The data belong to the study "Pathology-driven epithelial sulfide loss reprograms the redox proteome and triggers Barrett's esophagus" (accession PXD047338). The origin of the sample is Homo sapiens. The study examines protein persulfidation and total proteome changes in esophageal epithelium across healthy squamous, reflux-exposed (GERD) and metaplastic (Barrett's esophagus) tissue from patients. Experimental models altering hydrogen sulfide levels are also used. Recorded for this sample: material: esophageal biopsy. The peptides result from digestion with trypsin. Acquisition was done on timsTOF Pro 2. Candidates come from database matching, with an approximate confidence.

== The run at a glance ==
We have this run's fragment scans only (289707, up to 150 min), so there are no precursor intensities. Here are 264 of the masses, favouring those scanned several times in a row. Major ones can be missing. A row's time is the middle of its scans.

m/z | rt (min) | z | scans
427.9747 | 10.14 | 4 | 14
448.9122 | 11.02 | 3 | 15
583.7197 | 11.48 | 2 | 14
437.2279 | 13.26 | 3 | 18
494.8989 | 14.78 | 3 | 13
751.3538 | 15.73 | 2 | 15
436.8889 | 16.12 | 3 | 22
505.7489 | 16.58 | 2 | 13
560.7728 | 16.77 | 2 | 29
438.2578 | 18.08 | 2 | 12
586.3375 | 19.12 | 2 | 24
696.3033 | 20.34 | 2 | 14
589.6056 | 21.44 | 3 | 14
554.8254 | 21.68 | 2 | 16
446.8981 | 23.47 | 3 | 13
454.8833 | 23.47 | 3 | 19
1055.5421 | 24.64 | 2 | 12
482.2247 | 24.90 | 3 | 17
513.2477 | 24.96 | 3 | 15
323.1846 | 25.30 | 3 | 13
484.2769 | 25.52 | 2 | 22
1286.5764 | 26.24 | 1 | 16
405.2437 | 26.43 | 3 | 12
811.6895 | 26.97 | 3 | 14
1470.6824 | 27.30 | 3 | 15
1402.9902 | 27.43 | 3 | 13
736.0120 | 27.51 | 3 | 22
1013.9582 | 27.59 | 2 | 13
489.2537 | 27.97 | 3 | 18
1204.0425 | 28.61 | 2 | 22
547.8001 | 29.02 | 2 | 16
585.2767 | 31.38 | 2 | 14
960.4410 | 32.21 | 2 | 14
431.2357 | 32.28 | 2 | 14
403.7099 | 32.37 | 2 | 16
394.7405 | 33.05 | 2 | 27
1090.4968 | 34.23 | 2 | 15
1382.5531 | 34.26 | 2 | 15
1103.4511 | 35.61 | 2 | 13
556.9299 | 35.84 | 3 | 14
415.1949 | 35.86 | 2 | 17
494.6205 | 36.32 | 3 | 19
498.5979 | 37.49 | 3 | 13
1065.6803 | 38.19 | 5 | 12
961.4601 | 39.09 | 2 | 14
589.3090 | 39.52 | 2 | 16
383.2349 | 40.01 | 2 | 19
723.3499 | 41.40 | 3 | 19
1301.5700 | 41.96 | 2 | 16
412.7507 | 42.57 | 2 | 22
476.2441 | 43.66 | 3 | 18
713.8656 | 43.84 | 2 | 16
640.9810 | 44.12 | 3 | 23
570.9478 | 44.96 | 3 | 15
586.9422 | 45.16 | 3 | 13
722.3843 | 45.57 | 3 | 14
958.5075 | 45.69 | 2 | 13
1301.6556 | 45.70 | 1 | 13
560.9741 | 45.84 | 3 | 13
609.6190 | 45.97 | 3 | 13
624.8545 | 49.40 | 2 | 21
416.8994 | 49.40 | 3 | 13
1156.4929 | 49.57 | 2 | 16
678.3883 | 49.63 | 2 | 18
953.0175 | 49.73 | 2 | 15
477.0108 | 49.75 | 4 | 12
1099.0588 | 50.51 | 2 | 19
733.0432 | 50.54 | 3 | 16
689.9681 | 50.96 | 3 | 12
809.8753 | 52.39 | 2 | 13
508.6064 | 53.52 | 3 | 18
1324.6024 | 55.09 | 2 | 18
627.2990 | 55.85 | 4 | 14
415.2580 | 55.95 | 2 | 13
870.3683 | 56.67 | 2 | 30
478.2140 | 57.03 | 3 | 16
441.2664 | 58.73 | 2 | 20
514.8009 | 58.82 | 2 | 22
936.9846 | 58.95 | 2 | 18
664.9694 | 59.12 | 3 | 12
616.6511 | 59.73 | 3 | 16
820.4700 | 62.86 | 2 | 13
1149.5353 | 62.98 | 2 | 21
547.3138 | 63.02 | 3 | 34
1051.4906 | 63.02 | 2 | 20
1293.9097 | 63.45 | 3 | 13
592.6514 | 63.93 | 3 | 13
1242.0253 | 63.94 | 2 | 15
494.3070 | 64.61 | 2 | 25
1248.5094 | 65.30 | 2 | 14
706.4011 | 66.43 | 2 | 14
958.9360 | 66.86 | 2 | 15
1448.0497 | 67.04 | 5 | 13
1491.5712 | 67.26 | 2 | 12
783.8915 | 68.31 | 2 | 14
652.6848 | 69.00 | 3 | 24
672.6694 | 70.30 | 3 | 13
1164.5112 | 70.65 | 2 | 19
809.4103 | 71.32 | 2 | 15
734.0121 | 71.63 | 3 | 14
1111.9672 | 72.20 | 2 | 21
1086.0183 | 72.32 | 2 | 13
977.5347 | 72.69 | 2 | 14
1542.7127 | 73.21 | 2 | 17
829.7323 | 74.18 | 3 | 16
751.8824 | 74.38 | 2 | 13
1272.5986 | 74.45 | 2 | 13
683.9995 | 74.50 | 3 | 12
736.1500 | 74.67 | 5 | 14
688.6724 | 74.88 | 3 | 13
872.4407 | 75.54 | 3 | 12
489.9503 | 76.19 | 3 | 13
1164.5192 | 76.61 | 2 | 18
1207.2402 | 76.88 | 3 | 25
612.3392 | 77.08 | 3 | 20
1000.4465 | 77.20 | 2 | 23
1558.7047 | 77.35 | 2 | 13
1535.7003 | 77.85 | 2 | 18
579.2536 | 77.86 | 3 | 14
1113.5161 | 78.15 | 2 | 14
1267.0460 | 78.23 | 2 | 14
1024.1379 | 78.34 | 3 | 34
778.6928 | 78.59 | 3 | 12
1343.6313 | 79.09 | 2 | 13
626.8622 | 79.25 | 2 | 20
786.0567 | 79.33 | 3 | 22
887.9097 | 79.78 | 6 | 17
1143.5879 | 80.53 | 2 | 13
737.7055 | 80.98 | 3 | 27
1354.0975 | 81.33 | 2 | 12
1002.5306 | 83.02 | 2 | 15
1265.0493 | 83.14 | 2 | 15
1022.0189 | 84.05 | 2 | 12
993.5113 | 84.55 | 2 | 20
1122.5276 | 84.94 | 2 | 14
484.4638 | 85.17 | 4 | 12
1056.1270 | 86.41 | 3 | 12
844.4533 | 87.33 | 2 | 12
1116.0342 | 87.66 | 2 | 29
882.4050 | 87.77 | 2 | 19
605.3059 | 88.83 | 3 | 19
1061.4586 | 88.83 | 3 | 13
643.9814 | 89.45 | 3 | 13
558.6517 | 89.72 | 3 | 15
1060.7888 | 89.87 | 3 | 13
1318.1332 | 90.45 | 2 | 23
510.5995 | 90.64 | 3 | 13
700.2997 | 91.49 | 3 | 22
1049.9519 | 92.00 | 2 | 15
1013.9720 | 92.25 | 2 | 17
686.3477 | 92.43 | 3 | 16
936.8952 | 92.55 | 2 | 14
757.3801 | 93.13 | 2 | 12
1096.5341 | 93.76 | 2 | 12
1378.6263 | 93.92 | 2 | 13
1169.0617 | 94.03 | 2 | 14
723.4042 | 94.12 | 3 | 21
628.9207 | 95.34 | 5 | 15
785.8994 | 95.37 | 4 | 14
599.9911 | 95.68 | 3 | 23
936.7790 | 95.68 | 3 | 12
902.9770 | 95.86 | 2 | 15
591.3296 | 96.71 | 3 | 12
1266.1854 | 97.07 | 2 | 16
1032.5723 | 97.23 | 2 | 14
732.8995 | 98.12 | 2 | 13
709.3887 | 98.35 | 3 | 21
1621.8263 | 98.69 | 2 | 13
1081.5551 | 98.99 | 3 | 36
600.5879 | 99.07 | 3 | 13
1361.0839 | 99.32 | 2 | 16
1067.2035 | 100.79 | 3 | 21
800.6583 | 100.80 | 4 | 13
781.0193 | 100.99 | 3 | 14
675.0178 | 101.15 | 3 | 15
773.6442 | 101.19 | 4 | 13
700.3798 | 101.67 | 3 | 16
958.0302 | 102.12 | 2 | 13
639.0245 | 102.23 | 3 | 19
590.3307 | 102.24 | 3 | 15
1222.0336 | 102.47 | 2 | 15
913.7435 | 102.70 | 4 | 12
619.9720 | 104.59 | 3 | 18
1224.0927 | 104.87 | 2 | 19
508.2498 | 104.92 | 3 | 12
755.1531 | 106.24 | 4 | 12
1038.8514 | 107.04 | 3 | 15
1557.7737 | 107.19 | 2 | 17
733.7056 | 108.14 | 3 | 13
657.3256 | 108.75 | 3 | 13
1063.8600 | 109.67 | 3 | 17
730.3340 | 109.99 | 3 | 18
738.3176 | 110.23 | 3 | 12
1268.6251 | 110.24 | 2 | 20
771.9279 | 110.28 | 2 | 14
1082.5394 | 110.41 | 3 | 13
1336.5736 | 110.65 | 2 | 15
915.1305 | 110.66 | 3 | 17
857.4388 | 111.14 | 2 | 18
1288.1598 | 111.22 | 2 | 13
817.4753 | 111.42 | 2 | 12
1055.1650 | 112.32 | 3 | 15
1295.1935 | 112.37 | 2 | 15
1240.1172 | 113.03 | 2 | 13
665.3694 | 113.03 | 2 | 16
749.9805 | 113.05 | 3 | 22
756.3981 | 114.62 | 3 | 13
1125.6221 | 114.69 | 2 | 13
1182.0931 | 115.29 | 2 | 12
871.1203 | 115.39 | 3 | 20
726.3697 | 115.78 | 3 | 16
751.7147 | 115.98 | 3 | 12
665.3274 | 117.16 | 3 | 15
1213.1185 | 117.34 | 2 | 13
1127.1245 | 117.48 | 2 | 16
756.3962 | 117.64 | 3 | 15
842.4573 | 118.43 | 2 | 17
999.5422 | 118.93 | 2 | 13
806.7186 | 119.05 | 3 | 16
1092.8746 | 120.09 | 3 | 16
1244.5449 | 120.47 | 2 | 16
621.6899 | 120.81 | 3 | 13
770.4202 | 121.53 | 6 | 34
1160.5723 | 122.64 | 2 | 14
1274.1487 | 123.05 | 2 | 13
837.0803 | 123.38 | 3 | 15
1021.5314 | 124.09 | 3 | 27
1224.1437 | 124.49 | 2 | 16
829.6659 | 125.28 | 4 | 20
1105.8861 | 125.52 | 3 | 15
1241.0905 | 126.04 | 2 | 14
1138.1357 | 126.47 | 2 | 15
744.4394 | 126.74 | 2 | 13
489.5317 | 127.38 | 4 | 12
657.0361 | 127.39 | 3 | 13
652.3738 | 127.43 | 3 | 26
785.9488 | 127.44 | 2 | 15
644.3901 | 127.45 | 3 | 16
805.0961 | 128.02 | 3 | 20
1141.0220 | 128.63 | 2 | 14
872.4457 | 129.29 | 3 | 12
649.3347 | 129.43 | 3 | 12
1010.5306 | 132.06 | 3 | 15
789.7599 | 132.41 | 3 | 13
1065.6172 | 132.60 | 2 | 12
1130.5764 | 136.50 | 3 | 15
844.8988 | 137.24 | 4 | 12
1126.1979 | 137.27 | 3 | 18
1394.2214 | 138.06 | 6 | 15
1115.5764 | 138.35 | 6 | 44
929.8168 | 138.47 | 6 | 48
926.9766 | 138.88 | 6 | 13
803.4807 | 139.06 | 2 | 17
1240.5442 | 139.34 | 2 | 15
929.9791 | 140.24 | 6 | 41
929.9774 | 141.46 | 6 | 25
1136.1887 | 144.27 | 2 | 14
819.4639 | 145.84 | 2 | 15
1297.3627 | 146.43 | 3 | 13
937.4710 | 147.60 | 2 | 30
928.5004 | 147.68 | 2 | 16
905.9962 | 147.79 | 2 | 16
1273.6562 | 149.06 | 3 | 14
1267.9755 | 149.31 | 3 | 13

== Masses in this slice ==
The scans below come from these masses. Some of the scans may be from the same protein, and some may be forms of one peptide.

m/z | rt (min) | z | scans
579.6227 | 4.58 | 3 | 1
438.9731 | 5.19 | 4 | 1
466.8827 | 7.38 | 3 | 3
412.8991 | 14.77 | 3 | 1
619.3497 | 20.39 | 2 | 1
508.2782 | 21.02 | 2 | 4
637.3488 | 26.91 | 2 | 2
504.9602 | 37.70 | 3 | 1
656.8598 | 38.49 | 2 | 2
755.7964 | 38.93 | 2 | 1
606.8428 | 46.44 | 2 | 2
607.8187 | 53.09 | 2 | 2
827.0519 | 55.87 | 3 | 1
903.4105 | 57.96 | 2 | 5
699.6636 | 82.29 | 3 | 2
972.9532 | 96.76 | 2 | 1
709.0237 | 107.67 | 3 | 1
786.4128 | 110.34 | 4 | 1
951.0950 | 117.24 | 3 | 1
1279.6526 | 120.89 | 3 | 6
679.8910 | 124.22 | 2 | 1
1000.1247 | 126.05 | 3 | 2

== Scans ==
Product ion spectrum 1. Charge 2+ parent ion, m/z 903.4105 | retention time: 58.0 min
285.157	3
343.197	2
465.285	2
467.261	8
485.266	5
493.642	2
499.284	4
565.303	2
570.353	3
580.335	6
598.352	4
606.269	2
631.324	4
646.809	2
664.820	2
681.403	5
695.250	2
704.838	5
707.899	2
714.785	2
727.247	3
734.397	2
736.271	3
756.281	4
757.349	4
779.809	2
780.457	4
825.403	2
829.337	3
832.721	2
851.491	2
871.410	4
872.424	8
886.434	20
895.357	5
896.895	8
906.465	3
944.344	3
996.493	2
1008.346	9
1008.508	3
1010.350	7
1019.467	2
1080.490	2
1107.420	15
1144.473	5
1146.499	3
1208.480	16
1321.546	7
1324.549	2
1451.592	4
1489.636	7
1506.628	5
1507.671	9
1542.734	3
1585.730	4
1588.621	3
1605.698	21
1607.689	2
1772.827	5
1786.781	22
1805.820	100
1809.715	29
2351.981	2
Annotation: y8 (1008.346); y9 (1107.420); y10 (1208.480); y11 (1321.546); y13 (1506.628); y14 (1605.698); b5 (485.266); b6 (598.352); y10-CH4SO (1144.473); b5-H2O (467.261); b6-H2O (580.335); b8-H2O (780.457); a6 (570.353); prec-CH4SO++ (871.410); prec (1805.820); internal-QIT (343.197)
Call: TVVGQITVDM[Dioxidation]M[Oxidation]YGGMR
Estimated confidence: 0.20
Other candidates: TVVGQITVDMM[Dioxidation]YGGM[Oxidation]R, 0.10; TVVGQITVDM[Dioxidation]MYGGM[Oxidation]R, 0.10
Source protein: Citrate synthase, mitochondrial (CS, O75390), if the peptide is right

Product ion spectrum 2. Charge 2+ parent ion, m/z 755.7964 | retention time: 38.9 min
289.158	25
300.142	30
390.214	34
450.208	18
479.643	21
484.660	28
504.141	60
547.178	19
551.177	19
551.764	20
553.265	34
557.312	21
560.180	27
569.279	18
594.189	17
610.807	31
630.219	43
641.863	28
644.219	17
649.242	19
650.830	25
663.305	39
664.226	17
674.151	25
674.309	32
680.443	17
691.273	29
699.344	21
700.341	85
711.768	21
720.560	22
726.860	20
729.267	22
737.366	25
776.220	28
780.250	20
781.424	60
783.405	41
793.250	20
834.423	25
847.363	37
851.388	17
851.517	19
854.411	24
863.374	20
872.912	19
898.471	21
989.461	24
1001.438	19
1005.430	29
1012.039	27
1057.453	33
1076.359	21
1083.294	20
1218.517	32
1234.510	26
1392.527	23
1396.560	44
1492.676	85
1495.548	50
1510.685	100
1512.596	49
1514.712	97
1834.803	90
Annotation: y2 (289.158); y3 (390.214); y4 (553.265); y5 (700.341); y6 (863.374); y8 (1005.430); y10 (1234.510); y11++ (691.273); b6-H2O (630.219); b7-H2O (793.250)
Call: EM[Oxidation]NDAAM[Dioxidation]FYTNR
Estimated confidence: 0.90
Other candidates: none found
Source protein: Adenylyl cyclase-associated protein 1 (CAP1, Q01518)

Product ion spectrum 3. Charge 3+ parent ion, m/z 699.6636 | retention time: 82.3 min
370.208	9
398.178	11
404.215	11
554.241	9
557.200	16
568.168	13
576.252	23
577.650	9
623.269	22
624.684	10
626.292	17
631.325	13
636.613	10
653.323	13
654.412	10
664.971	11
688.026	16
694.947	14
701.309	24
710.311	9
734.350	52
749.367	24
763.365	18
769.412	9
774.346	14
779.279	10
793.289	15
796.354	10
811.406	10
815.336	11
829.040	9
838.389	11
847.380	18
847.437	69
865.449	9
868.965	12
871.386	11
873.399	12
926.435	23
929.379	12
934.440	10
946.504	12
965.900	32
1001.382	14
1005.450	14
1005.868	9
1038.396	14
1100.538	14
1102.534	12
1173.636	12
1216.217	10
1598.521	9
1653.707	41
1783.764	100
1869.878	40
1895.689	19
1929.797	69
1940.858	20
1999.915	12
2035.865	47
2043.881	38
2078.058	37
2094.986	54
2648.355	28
Annotation: y6 (734.350); y7 (847.437); y8 (946.504); y10 (1173.636); b9 (1038.396); y16-NH3++ (926.435)
Call: VENQENVSNLVIEDTELK, carrying an aluminium ion in place of three protons (+23.958 Da) at an undetermined site
Estimated confidence: 0.40
Other candidates: none found
Source protein: Adenylyl cyclase-associated protein 1 (CAP1, Q01518), if the peptide is right

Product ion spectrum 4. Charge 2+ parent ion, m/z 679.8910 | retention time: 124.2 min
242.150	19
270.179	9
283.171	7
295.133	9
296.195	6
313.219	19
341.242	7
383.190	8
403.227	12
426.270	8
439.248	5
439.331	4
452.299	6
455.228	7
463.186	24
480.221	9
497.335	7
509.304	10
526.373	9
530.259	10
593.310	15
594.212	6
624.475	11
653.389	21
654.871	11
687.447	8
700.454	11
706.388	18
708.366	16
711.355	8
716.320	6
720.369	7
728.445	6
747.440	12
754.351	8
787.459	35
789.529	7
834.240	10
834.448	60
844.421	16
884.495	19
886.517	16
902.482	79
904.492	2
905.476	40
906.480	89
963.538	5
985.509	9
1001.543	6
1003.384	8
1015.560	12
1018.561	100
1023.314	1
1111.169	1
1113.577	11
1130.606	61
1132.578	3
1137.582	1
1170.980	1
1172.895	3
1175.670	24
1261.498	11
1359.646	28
Annotation: y3 (480.221); y4 (593.310); y5 (706.388); y6 (834.448); y7 (905.476); y8 (1018.561); b3 (242.150); b7 (653.389); y3-NH3 (463.186); y8-NH3 (1001.543); internal-LGV (270.179); internal-LAQL (426.270)
Call: ALGVLAQLIW[Dioxidation]SR
Estimated confidence: 0.85
Other candidates: none found
Source protein: Citrate synthase, mitochondrial (CS, O75390)

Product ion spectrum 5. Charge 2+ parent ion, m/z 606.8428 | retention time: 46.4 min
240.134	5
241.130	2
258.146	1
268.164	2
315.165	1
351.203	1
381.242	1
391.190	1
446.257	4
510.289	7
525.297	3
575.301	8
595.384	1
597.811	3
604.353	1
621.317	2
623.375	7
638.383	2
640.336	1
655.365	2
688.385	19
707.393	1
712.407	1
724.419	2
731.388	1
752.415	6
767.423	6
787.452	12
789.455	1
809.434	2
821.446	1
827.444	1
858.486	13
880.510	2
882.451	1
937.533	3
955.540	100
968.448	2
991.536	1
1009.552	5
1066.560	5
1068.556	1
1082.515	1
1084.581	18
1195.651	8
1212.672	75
Annotation: y4 (446.257); y5 (575.301); y6 (688.385); y7 (787.452); y8 (858.486); y9 (955.540); y10 (1084.581); b2 (258.146); b5 (525.297); b6 (638.383); b7 (767.423); b8 (880.510); b9 (1009.552); b10 (1066.560); y3-H2O (315.165); y9-H2O (937.533); b2-H2O (240.134); b9-H2O (991.536); prec (1212.672); internal-PAV (268.164); internal-PAVLE (510.289); internal-PAVLEL (623.375)
Call: KEPAVLELEGK
Estimated confidence: 0.99
Other candidates: none found
Source protein: Adenylyl cyclase-associated protein 1 (CAP1, Q01518)

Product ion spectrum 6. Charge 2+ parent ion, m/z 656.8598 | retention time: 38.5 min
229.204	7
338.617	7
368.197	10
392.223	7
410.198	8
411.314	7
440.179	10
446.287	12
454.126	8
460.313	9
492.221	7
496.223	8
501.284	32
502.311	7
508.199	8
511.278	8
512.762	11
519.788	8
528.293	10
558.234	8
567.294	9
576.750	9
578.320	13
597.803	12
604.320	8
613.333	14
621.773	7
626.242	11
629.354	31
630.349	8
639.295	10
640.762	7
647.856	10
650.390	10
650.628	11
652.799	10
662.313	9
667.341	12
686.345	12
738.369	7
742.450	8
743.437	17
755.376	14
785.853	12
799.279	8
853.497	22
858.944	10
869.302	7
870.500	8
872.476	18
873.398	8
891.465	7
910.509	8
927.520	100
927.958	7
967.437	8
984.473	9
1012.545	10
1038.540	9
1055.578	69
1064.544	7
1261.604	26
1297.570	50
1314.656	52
Annotation: y6 (629.354); y8 (870.500); y9 (927.520); y10 (1055.578); y10++ (528.293); b7-NH3 (667.341); prec-H2O++ (647.856)
Call: GTVQGQLQGPISK
Estimated confidence: 0.90
Other candidates: none found
Source protein: Acylphosphatase-1 (ACYP1, P07311)

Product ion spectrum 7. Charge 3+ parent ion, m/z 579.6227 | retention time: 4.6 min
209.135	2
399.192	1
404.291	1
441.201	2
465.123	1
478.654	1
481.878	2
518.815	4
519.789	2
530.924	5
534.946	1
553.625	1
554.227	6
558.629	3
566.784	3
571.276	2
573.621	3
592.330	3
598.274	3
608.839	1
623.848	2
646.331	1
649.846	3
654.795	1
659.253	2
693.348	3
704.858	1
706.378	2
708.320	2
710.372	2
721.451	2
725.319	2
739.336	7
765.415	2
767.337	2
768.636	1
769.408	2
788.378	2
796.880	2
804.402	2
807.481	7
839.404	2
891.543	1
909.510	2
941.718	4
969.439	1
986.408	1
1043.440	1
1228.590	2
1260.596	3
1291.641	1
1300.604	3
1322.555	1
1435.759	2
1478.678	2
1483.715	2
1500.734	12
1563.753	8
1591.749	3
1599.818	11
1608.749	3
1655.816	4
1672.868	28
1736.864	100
Annotation: y7 (807.481); y9++ (518.815); y10++ (592.330); y11++ (649.846); y13 (1500.734); y14 (1599.818); b5 (554.227); b10++ (598.274); b13++ (739.336); y13-NH3 (1483.715); prec-H2O+++ (573.621); prec (1736.864)
Call: HVSDDM[Oxidation]KTHKNPALK
Estimated confidence: 0.99
Other candidates: none found
Source protein: Adenylyl cyclase-associated protein 1 (CAP1, Q01518)

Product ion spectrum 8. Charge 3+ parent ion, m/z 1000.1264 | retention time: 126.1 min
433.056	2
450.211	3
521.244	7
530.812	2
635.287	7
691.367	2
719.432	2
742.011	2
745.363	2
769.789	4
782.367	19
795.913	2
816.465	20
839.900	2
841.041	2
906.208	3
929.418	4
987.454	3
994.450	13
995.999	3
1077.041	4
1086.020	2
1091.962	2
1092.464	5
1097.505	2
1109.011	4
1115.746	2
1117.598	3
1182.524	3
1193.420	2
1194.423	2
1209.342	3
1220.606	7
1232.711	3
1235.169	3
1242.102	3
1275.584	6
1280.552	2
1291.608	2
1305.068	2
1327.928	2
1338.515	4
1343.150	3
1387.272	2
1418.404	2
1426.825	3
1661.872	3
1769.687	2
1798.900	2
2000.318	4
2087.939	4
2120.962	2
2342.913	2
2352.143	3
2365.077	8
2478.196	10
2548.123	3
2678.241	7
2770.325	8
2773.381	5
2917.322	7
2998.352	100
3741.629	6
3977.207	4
Annotation: y3 (450.211); y4 (521.244); y5 (635.287); y6 (782.367); y7 (929.418); y10 (1338.515); y12++ (769.789); y18++ (1091.962); b7 (816.465); b10 (1117.598); b19++ (1109.011); b20++ (1182.524); y22-H2O (2548.123); prec-NH3+++ (994.450); prec (2998.352); y18++ iso1 (1092.464)
Call: RLYVGNIPFGITEEAM[Dioxidation]MDFFNAQM[Oxidation]R
Estimated confidence: 0.20
Other candidates: RLYVGNIPFGITEEAMM[Dioxidation]DFFNAQM[Oxidation]R, 0.20
Source protein: Splicing factor U2AF 65 kDa subunit (U2AF2, P26368), if the peptide is right

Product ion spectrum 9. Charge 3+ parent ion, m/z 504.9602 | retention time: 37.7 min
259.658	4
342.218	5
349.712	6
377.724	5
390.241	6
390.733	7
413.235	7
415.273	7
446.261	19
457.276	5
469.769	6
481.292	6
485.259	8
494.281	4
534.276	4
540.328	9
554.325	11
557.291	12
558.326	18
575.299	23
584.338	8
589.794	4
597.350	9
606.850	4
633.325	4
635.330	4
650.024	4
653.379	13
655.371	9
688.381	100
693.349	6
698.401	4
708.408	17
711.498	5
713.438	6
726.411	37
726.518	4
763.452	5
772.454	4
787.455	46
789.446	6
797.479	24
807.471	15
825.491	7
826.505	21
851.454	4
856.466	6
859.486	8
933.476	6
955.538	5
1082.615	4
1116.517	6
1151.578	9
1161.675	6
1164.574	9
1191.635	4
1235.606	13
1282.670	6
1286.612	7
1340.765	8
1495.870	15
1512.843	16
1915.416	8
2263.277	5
Relative to scan 5, the neutral mass is about 300.19 Da heavier. Recurring here: scan 5's y4, y5, y6, y7 and y9. Shifted by that mass: scan 5's b2 to 558.326 (b5 here), b5 to 825.491 (b8 here).
Annotation: y4 (446.261); y5 (575.299); y6 (688.381); y7 (787.455); y9 (955.538); y11++ (606.850); y12 (1340.765); b5 (558.326); b6 (655.371); b7 (726.411); b8 (825.491); y5-H2O (557.291); y9-NH3++ (469.769); y10-NH3++ (534.276); b7-H2O (708.408); b8-H2O (807.471); a8 (797.479); internal-AVLE (413.235); internal-LELE (485.259)
Call: ATKKEPAVLELEGK
Estimated confidence: 0.99
Other candidates: none found
Source protein: Adenylyl cyclase-associated protein 1 (CAP1, Q01518)

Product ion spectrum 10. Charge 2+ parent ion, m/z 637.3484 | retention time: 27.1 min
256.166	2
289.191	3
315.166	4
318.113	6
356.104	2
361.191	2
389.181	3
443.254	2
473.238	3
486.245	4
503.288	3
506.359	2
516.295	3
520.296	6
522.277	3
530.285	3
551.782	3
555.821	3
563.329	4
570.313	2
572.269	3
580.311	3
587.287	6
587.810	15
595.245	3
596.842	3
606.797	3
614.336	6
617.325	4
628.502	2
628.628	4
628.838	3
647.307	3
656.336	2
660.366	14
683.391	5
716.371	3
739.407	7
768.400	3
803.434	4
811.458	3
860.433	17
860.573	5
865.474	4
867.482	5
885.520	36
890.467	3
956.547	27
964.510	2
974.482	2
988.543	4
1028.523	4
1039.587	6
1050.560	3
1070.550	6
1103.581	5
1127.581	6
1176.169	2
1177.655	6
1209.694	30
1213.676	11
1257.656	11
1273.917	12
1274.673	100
Annotation: y5 (563.329); y6 (660.366); y8 (885.520); y8++ (443.254); y9 (956.547); y10 (1103.581); y11++ (587.810); b4 (389.181); b5 (486.245); b6 (614.336); b8 (768.400); b9 (865.474); b10 (1028.523); b11 (1127.581); y10-CH4SO (1039.587); prec-NH3++ (628.838)
Call: VAM[Oxidation]APKPGPYVK
Estimated confidence: 0.99
Other candidates: none found
Source protein: Adenylyl cyclase-associated protein 1 (CAP1, Q01518)

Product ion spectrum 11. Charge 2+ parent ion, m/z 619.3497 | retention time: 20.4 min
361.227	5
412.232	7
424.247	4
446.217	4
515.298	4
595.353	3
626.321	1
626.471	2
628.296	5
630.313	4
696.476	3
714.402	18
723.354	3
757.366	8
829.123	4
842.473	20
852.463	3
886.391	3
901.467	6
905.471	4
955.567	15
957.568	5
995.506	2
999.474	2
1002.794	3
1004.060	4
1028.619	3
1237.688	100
Annotation: y5 (515.298); y7 (714.402); y8 (842.473); y9 (955.567); b6 (595.353); y6-NH3 (626.321)
Call: NPALKAQSGPVR
Estimated confidence: 0.90
Other candidates: none found
Source protein: Adenylyl cyclase-associated protein 1 (CAP1, Q01518)

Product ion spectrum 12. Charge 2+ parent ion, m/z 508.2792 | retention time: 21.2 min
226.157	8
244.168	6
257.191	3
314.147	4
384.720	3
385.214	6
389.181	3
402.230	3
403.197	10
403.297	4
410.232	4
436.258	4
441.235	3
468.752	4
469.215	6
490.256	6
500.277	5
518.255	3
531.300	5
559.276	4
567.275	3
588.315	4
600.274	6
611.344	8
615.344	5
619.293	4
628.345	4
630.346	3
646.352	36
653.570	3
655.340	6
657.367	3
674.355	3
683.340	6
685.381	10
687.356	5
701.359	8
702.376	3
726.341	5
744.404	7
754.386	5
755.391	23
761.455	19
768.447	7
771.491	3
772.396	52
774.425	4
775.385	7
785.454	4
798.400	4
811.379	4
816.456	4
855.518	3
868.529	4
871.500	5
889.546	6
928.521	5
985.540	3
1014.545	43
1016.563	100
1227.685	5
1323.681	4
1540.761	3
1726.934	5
Annotation: y2 (244.168); y4 (402.230); y6 (646.352); y8 (871.500); y8++ (436.258); y9 (928.521); b7 (701.359); b8 (772.396); y6-H2O (628.345); b8-H2O (754.386); a8 (744.404); internal-PFSA (403.197)
Call: SGPKPFSAPK
Estimated confidence: 0.99
Other candidates: none found
Source protein: Adenylyl cyclase-associated protein 1 (CAP1, Q01518)

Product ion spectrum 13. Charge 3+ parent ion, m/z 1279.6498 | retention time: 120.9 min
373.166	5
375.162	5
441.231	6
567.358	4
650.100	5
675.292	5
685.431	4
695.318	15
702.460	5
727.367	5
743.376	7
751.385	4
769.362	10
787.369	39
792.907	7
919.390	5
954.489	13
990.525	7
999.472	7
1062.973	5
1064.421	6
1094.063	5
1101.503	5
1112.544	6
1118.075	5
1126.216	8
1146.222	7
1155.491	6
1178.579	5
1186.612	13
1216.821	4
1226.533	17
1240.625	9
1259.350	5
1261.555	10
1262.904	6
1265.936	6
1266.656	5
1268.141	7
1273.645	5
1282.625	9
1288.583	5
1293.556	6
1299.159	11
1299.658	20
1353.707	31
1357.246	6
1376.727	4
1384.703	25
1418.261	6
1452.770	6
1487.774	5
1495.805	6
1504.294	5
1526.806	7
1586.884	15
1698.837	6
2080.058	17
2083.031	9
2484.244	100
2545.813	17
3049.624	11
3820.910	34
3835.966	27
Annotation: y14++ (751.385); y24 (2484.244); y25++ (1299.159); b8 (787.369); b13 (1240.625); b14 (1353.707); b8-H2O (769.362); prec-H2O+++ (1273.645); y25++ iso1 (1299.658)
Call: AM[Oxidation]QAAGQIPATALLPTMTPDGLAVTPTPVPVVGSQM[Dioxidation]TR
Estimated confidence: 0.25
Other candidates: none found
Source protein: Splicing factor U2AF 65 kDa subunit (U2AF2, P26368), if the peptide is right

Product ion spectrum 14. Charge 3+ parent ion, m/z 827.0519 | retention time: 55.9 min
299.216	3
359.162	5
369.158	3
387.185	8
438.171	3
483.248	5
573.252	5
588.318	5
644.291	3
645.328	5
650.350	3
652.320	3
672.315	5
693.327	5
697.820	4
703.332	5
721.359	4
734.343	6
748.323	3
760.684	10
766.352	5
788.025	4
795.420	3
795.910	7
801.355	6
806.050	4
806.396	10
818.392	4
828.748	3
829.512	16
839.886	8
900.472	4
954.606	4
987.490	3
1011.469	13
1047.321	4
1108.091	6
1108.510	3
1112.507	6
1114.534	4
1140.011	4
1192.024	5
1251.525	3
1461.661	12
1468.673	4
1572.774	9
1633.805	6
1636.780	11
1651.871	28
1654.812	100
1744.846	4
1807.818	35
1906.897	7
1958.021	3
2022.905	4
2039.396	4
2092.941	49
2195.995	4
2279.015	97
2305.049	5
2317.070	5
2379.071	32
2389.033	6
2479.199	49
Annotation: y5 (652.320); y14++ (766.352); y15++ (839.886); y16 (1807.818); y17 (1906.897); y18++ (1011.469); y19 (2092.941); y21 (2279.015); y21++ (1140.011); b4 (387.185); b6 (573.252); b7 (672.315); b8 (801.355); b22 (2305.049)
Call: VTGEADVEFATHEEAVAAM[Oxidation]SKDR
Estimated confidence: 0.90
Other candidates: none found
Source protein: Heterogeneous nuclear ribonucleoprotein F (HNRNPF, P52597)

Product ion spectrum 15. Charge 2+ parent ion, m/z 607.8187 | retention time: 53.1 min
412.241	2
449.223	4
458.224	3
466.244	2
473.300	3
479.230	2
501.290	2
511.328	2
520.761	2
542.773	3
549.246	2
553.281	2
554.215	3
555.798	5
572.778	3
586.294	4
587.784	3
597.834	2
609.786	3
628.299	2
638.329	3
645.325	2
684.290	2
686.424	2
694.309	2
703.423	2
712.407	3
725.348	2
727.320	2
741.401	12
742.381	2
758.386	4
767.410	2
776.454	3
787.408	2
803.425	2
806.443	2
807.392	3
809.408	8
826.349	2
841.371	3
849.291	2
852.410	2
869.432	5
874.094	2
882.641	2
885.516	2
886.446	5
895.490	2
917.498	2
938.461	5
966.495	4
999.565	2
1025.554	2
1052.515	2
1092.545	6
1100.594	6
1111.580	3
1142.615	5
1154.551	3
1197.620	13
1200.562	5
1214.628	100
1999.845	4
Annotation: no ion series assigned
Call: no peptide assigned

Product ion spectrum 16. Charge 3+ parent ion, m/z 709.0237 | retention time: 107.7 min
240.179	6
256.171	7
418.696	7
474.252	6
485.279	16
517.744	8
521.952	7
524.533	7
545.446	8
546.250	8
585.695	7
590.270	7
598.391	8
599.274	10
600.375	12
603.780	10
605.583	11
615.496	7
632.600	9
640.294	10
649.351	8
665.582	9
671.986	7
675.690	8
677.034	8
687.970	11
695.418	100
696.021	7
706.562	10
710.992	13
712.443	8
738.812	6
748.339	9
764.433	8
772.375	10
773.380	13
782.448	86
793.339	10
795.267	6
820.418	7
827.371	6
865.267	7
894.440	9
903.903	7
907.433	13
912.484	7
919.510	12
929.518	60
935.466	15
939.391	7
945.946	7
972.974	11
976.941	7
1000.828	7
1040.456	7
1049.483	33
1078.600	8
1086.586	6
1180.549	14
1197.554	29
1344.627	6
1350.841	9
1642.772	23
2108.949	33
Annotation: y4 (485.279); y6 (695.418); y7 (782.448); y8 (929.518); b7 (772.375); b9 (1049.483); y7-H2O (764.433); y8-NH3 (912.484); b10-NH3++ (590.270)
Call: KATENDIYNFFSPLNPVR
Estimated confidence: 0.90
Other candidates: none found
Source protein: Heterogeneous nuclear ribonucleoprotein F (HNRNPF, P52597)

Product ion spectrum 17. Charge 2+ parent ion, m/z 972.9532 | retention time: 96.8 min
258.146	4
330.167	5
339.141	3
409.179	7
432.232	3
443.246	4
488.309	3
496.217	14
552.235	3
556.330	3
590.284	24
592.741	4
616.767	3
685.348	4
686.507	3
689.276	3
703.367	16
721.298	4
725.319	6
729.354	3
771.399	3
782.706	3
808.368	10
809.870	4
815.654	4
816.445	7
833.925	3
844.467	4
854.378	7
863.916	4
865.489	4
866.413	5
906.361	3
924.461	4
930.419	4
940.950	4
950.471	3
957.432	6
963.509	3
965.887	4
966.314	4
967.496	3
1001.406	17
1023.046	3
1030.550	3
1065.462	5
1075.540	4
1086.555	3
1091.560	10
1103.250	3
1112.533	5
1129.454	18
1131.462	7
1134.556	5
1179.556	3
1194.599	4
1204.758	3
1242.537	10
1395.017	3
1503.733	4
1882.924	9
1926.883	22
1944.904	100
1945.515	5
Annotation: y8 (1001.406); y9 (1129.454); y10 (1242.537); y13++ (808.368); b3 (330.167); b4 (443.246); b5 (590.284); b6 (703.367); b7 (816.445); b9 (1075.540); b6-H2O (685.348); b13-NH3 (1503.733); prec-CH4SO++ (940.950); prec (1944.904)
Call: SELLM[Oxidation]IIQMETQSSM[Dioxidation]R
Estimated confidence: 0.25
Other candidates: SELLM[Oxidation]IIQM[Dioxidation]ETQSSMR, 0.10
Source protein: Importin-5 (IPO5, O00410), if the peptide is right

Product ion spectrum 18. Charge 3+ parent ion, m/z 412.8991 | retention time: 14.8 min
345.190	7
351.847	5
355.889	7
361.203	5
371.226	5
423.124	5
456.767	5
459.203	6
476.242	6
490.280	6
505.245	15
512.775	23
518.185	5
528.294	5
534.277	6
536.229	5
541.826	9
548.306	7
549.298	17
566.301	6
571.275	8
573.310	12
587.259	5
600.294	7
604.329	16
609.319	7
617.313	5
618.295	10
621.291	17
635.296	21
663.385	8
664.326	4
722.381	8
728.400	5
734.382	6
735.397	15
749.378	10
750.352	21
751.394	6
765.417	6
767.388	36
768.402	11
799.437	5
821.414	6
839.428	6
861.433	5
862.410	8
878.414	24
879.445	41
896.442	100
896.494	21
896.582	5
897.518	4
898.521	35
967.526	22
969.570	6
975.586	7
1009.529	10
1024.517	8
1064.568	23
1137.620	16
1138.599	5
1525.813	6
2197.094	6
Annotation: y3 (361.203); y4 (476.242); y5 (604.329); y6 (767.388); y7 (896.442); y8 (1024.517); y8++ (512.775); y9 (1137.620); y4-NH3 (459.203); y6-H2O (749.378); y6-NH3 (750.352); y7-H2O (878.414)
Call: VLKEYKDVDK
Estimated confidence: 0.99
Other candidates: none found
Source protein: Adenylyl cyclase-associated protein 1 (CAP1, Q01518)

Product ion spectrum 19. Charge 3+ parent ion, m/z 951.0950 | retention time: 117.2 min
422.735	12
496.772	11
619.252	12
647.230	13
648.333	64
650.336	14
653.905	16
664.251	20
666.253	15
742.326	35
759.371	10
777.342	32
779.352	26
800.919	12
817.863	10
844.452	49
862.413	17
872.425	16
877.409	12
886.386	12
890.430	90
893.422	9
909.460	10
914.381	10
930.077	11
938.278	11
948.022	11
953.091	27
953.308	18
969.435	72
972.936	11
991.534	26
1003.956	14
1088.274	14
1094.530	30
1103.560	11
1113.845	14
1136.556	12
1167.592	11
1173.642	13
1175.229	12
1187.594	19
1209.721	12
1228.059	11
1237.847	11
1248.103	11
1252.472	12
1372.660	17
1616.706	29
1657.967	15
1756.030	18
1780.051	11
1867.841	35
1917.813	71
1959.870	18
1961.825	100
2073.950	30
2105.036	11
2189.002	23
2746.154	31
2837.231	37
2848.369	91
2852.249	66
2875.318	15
Annotation: y5 (648.333); y7 (844.452); y7++ (422.735); y8 (991.534); y14++ (817.863); y17 (1961.825); y19++ (1094.530); b6 (664.251); b7 (777.342); b8 (890.430); y9-NH3 (1103.560); y14-H2O (1616.706); b6-NH3 (647.230); b8-H2O (872.425)
Call: SSEM[Oxidation]NVLIPTEGGDFNEFPVPEQFK with an aluminium ion in place of three protons (+23.958 Da) (unlocalised)
Estimated confidence: 0.40
Other candidates: none found
Source protein: Adenylyl cyclase-associated protein 1 (CAP1, Q01518), if the peptide is right

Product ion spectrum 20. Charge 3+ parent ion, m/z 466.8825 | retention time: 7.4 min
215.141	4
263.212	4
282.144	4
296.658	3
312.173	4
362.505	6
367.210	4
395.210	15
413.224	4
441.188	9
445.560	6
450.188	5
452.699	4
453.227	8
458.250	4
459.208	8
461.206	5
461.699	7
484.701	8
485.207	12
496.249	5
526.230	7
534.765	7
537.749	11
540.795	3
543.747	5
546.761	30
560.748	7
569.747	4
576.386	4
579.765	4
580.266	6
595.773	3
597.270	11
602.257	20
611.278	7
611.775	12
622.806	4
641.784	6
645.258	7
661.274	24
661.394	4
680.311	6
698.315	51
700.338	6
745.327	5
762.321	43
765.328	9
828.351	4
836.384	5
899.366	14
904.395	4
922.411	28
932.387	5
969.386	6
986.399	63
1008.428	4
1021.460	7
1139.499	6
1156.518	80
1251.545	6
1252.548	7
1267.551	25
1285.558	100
Annotation: y2 (312.173); y3 (459.208); y5 (661.274); y6 (762.321); y7 (899.366); y7++ (450.188); y8 (986.399); y10 (1156.518); y11 (1285.558); y3-CH4SO (395.210); y5-CH4SO (597.270); y6-CH4SO (698.315); y7-H2O++ (441.188); y8-NH3 (969.386); y8-H2O++ (484.701); y10-NH3 (1139.499); y10-H2O++ (569.747); y11-H2O (1267.551); b9-H2O (922.411); a2 (215.141); prec-NH3+++ (461.206)
Call: LEAVSHTSDM[Oxidation]HR
Estimated confidence: 0.99
Other candidates: none found
Source protein: Adenylyl cyclase-associated protein 1 (CAP1, Q01518)

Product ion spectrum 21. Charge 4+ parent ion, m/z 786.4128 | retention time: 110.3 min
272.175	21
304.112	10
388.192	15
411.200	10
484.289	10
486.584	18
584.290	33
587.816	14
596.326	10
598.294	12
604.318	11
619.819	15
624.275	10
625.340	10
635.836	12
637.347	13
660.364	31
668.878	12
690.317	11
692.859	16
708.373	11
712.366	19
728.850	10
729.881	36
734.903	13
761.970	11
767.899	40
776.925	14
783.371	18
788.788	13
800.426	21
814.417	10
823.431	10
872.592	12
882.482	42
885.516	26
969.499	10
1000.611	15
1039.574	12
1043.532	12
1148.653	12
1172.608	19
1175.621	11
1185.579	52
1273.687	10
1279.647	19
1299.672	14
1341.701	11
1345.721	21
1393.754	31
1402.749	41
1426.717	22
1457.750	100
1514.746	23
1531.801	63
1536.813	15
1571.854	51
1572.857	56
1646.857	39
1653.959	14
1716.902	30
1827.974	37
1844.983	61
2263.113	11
Annotation: y6 (660.364); y8 (885.516); y11++ (587.816); y12 (1273.687); y12++ (637.347); y15++ (823.431); y16 (1716.902); y17 (1844.983); y26++++ (692.859); b5 (625.340); b6 (712.366); b8 (882.482); b9 (969.499); b11 (1185.579); b13 (1426.717); y13-NH3++ (729.881); b11-H2O++ (584.290); internal-SES (304.112)
Call: LFNHLSAVSESIQALGW[Oxidation]VAM[Oxidation]APKPGPYVK
Estimated confidence: 0.40
Other candidates: none found
Source protein: Adenylyl cyclase-associated protein 1 (CAP1, Q01518), if the peptide is right

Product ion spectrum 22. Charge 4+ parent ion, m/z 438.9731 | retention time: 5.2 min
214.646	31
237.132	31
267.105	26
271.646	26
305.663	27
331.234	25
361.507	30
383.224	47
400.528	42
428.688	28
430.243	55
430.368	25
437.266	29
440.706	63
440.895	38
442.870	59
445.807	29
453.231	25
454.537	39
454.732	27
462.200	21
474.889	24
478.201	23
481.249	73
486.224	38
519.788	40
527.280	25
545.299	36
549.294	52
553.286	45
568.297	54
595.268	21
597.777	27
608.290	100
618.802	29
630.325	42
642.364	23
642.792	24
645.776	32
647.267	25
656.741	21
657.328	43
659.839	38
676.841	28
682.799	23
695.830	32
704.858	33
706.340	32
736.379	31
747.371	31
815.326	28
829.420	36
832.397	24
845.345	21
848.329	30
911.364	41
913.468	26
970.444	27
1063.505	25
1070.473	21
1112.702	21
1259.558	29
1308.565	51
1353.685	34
Annotation: no ion series assigned
Call: none found

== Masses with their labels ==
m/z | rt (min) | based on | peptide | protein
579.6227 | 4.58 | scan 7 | HVSDDM[Oxidation]KTHKNPALK | CAP1
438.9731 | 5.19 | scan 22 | not assigned | -
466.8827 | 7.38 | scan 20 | LEAVSHTSDM[Oxidation]HR | CAP1
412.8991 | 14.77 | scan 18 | VLKEYKDVDK | CAP1
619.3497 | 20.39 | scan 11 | NPALKAQSGPVR | CAP1
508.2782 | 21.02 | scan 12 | SGPKPFSAPK | CAP1
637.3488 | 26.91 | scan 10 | VAM[Oxidation]APKPGPYVK | CAP1
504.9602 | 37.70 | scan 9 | ATKKEPAVLELEGK | CAP1
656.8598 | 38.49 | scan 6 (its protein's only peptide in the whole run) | GTVQGQLQGPISK | ACYP1 (rests on one peptide)
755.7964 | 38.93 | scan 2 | EM[Oxidation]NDAAM[Dioxidation]FYTNR | CAP1
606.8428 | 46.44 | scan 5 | KEPAVLELEGK | CAP1
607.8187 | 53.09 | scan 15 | not assigned | -
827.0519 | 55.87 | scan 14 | VTGEADVEFATHEEAVAAM[Oxidation]SKDR | HNRNPF
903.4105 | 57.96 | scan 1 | TVVGQITVDM[Dioxidation]M[Oxidation]YGGMR (only a guess) | CS, if the peptide is right
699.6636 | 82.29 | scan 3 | VENQENVSNLVIEDTELK, carrying an aluminium ion in place of three protons (+23.958 Da) at an undetermined site (only a guess) | CAP1, if the peptide is right
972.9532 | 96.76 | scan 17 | SELLM[Oxidation]IIQMETQSSM[Dioxidation]R (only a guess) | IPO5, if the peptide is right
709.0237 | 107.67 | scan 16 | KATENDIYNFFSPLNPVR | HNRNPF
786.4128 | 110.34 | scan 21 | LFNHLSAVSESIQALGW[Oxidation]VAM[Oxidation]APKPGPYVK (only a guess) | CAP1, if the peptide is right
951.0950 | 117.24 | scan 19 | SSEM[Oxidation]NVLIPTEGGDFNEFPVPEQFK with an aluminium ion in place of three protons (+23.958 Da); the site is not settled (only a guess) | CAP1, if the peptide is right
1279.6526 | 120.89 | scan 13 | AM[Oxidation]QAAGQIPATALLPTMTPDGLAVTPTPVPVVGSQM[Dioxidation]TR (only a guess) | U2AF2, if the peptide is right
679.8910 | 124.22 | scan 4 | ALGVLAQLIW[Dioxidation]SR | CS
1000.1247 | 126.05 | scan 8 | RLYVGNIPFGITEEAM[Dioxidation]MDFFNAQM[Oxidation]R (only a guess) | U2AF2, if the peptide is right

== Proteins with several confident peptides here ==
- Scans 2, 5, 7, 9, 10, 11, 12, 18 and 20: 9 peptides of Adenylyl cyclase-associated protein 1 (CAP1, Q01518). These scans cover residues 18-29, 144-177, 273-304 and 314-327 of its 475 residues. Scans 3, 19 and 21 may belong here too.
- Scans 14 and 16: 2 peptides of Heterogeneous nuclear ribonucleoprotein F (HNRNPF, P52597). These scans cover residues 299-316 and 327-349 of its 415 residues.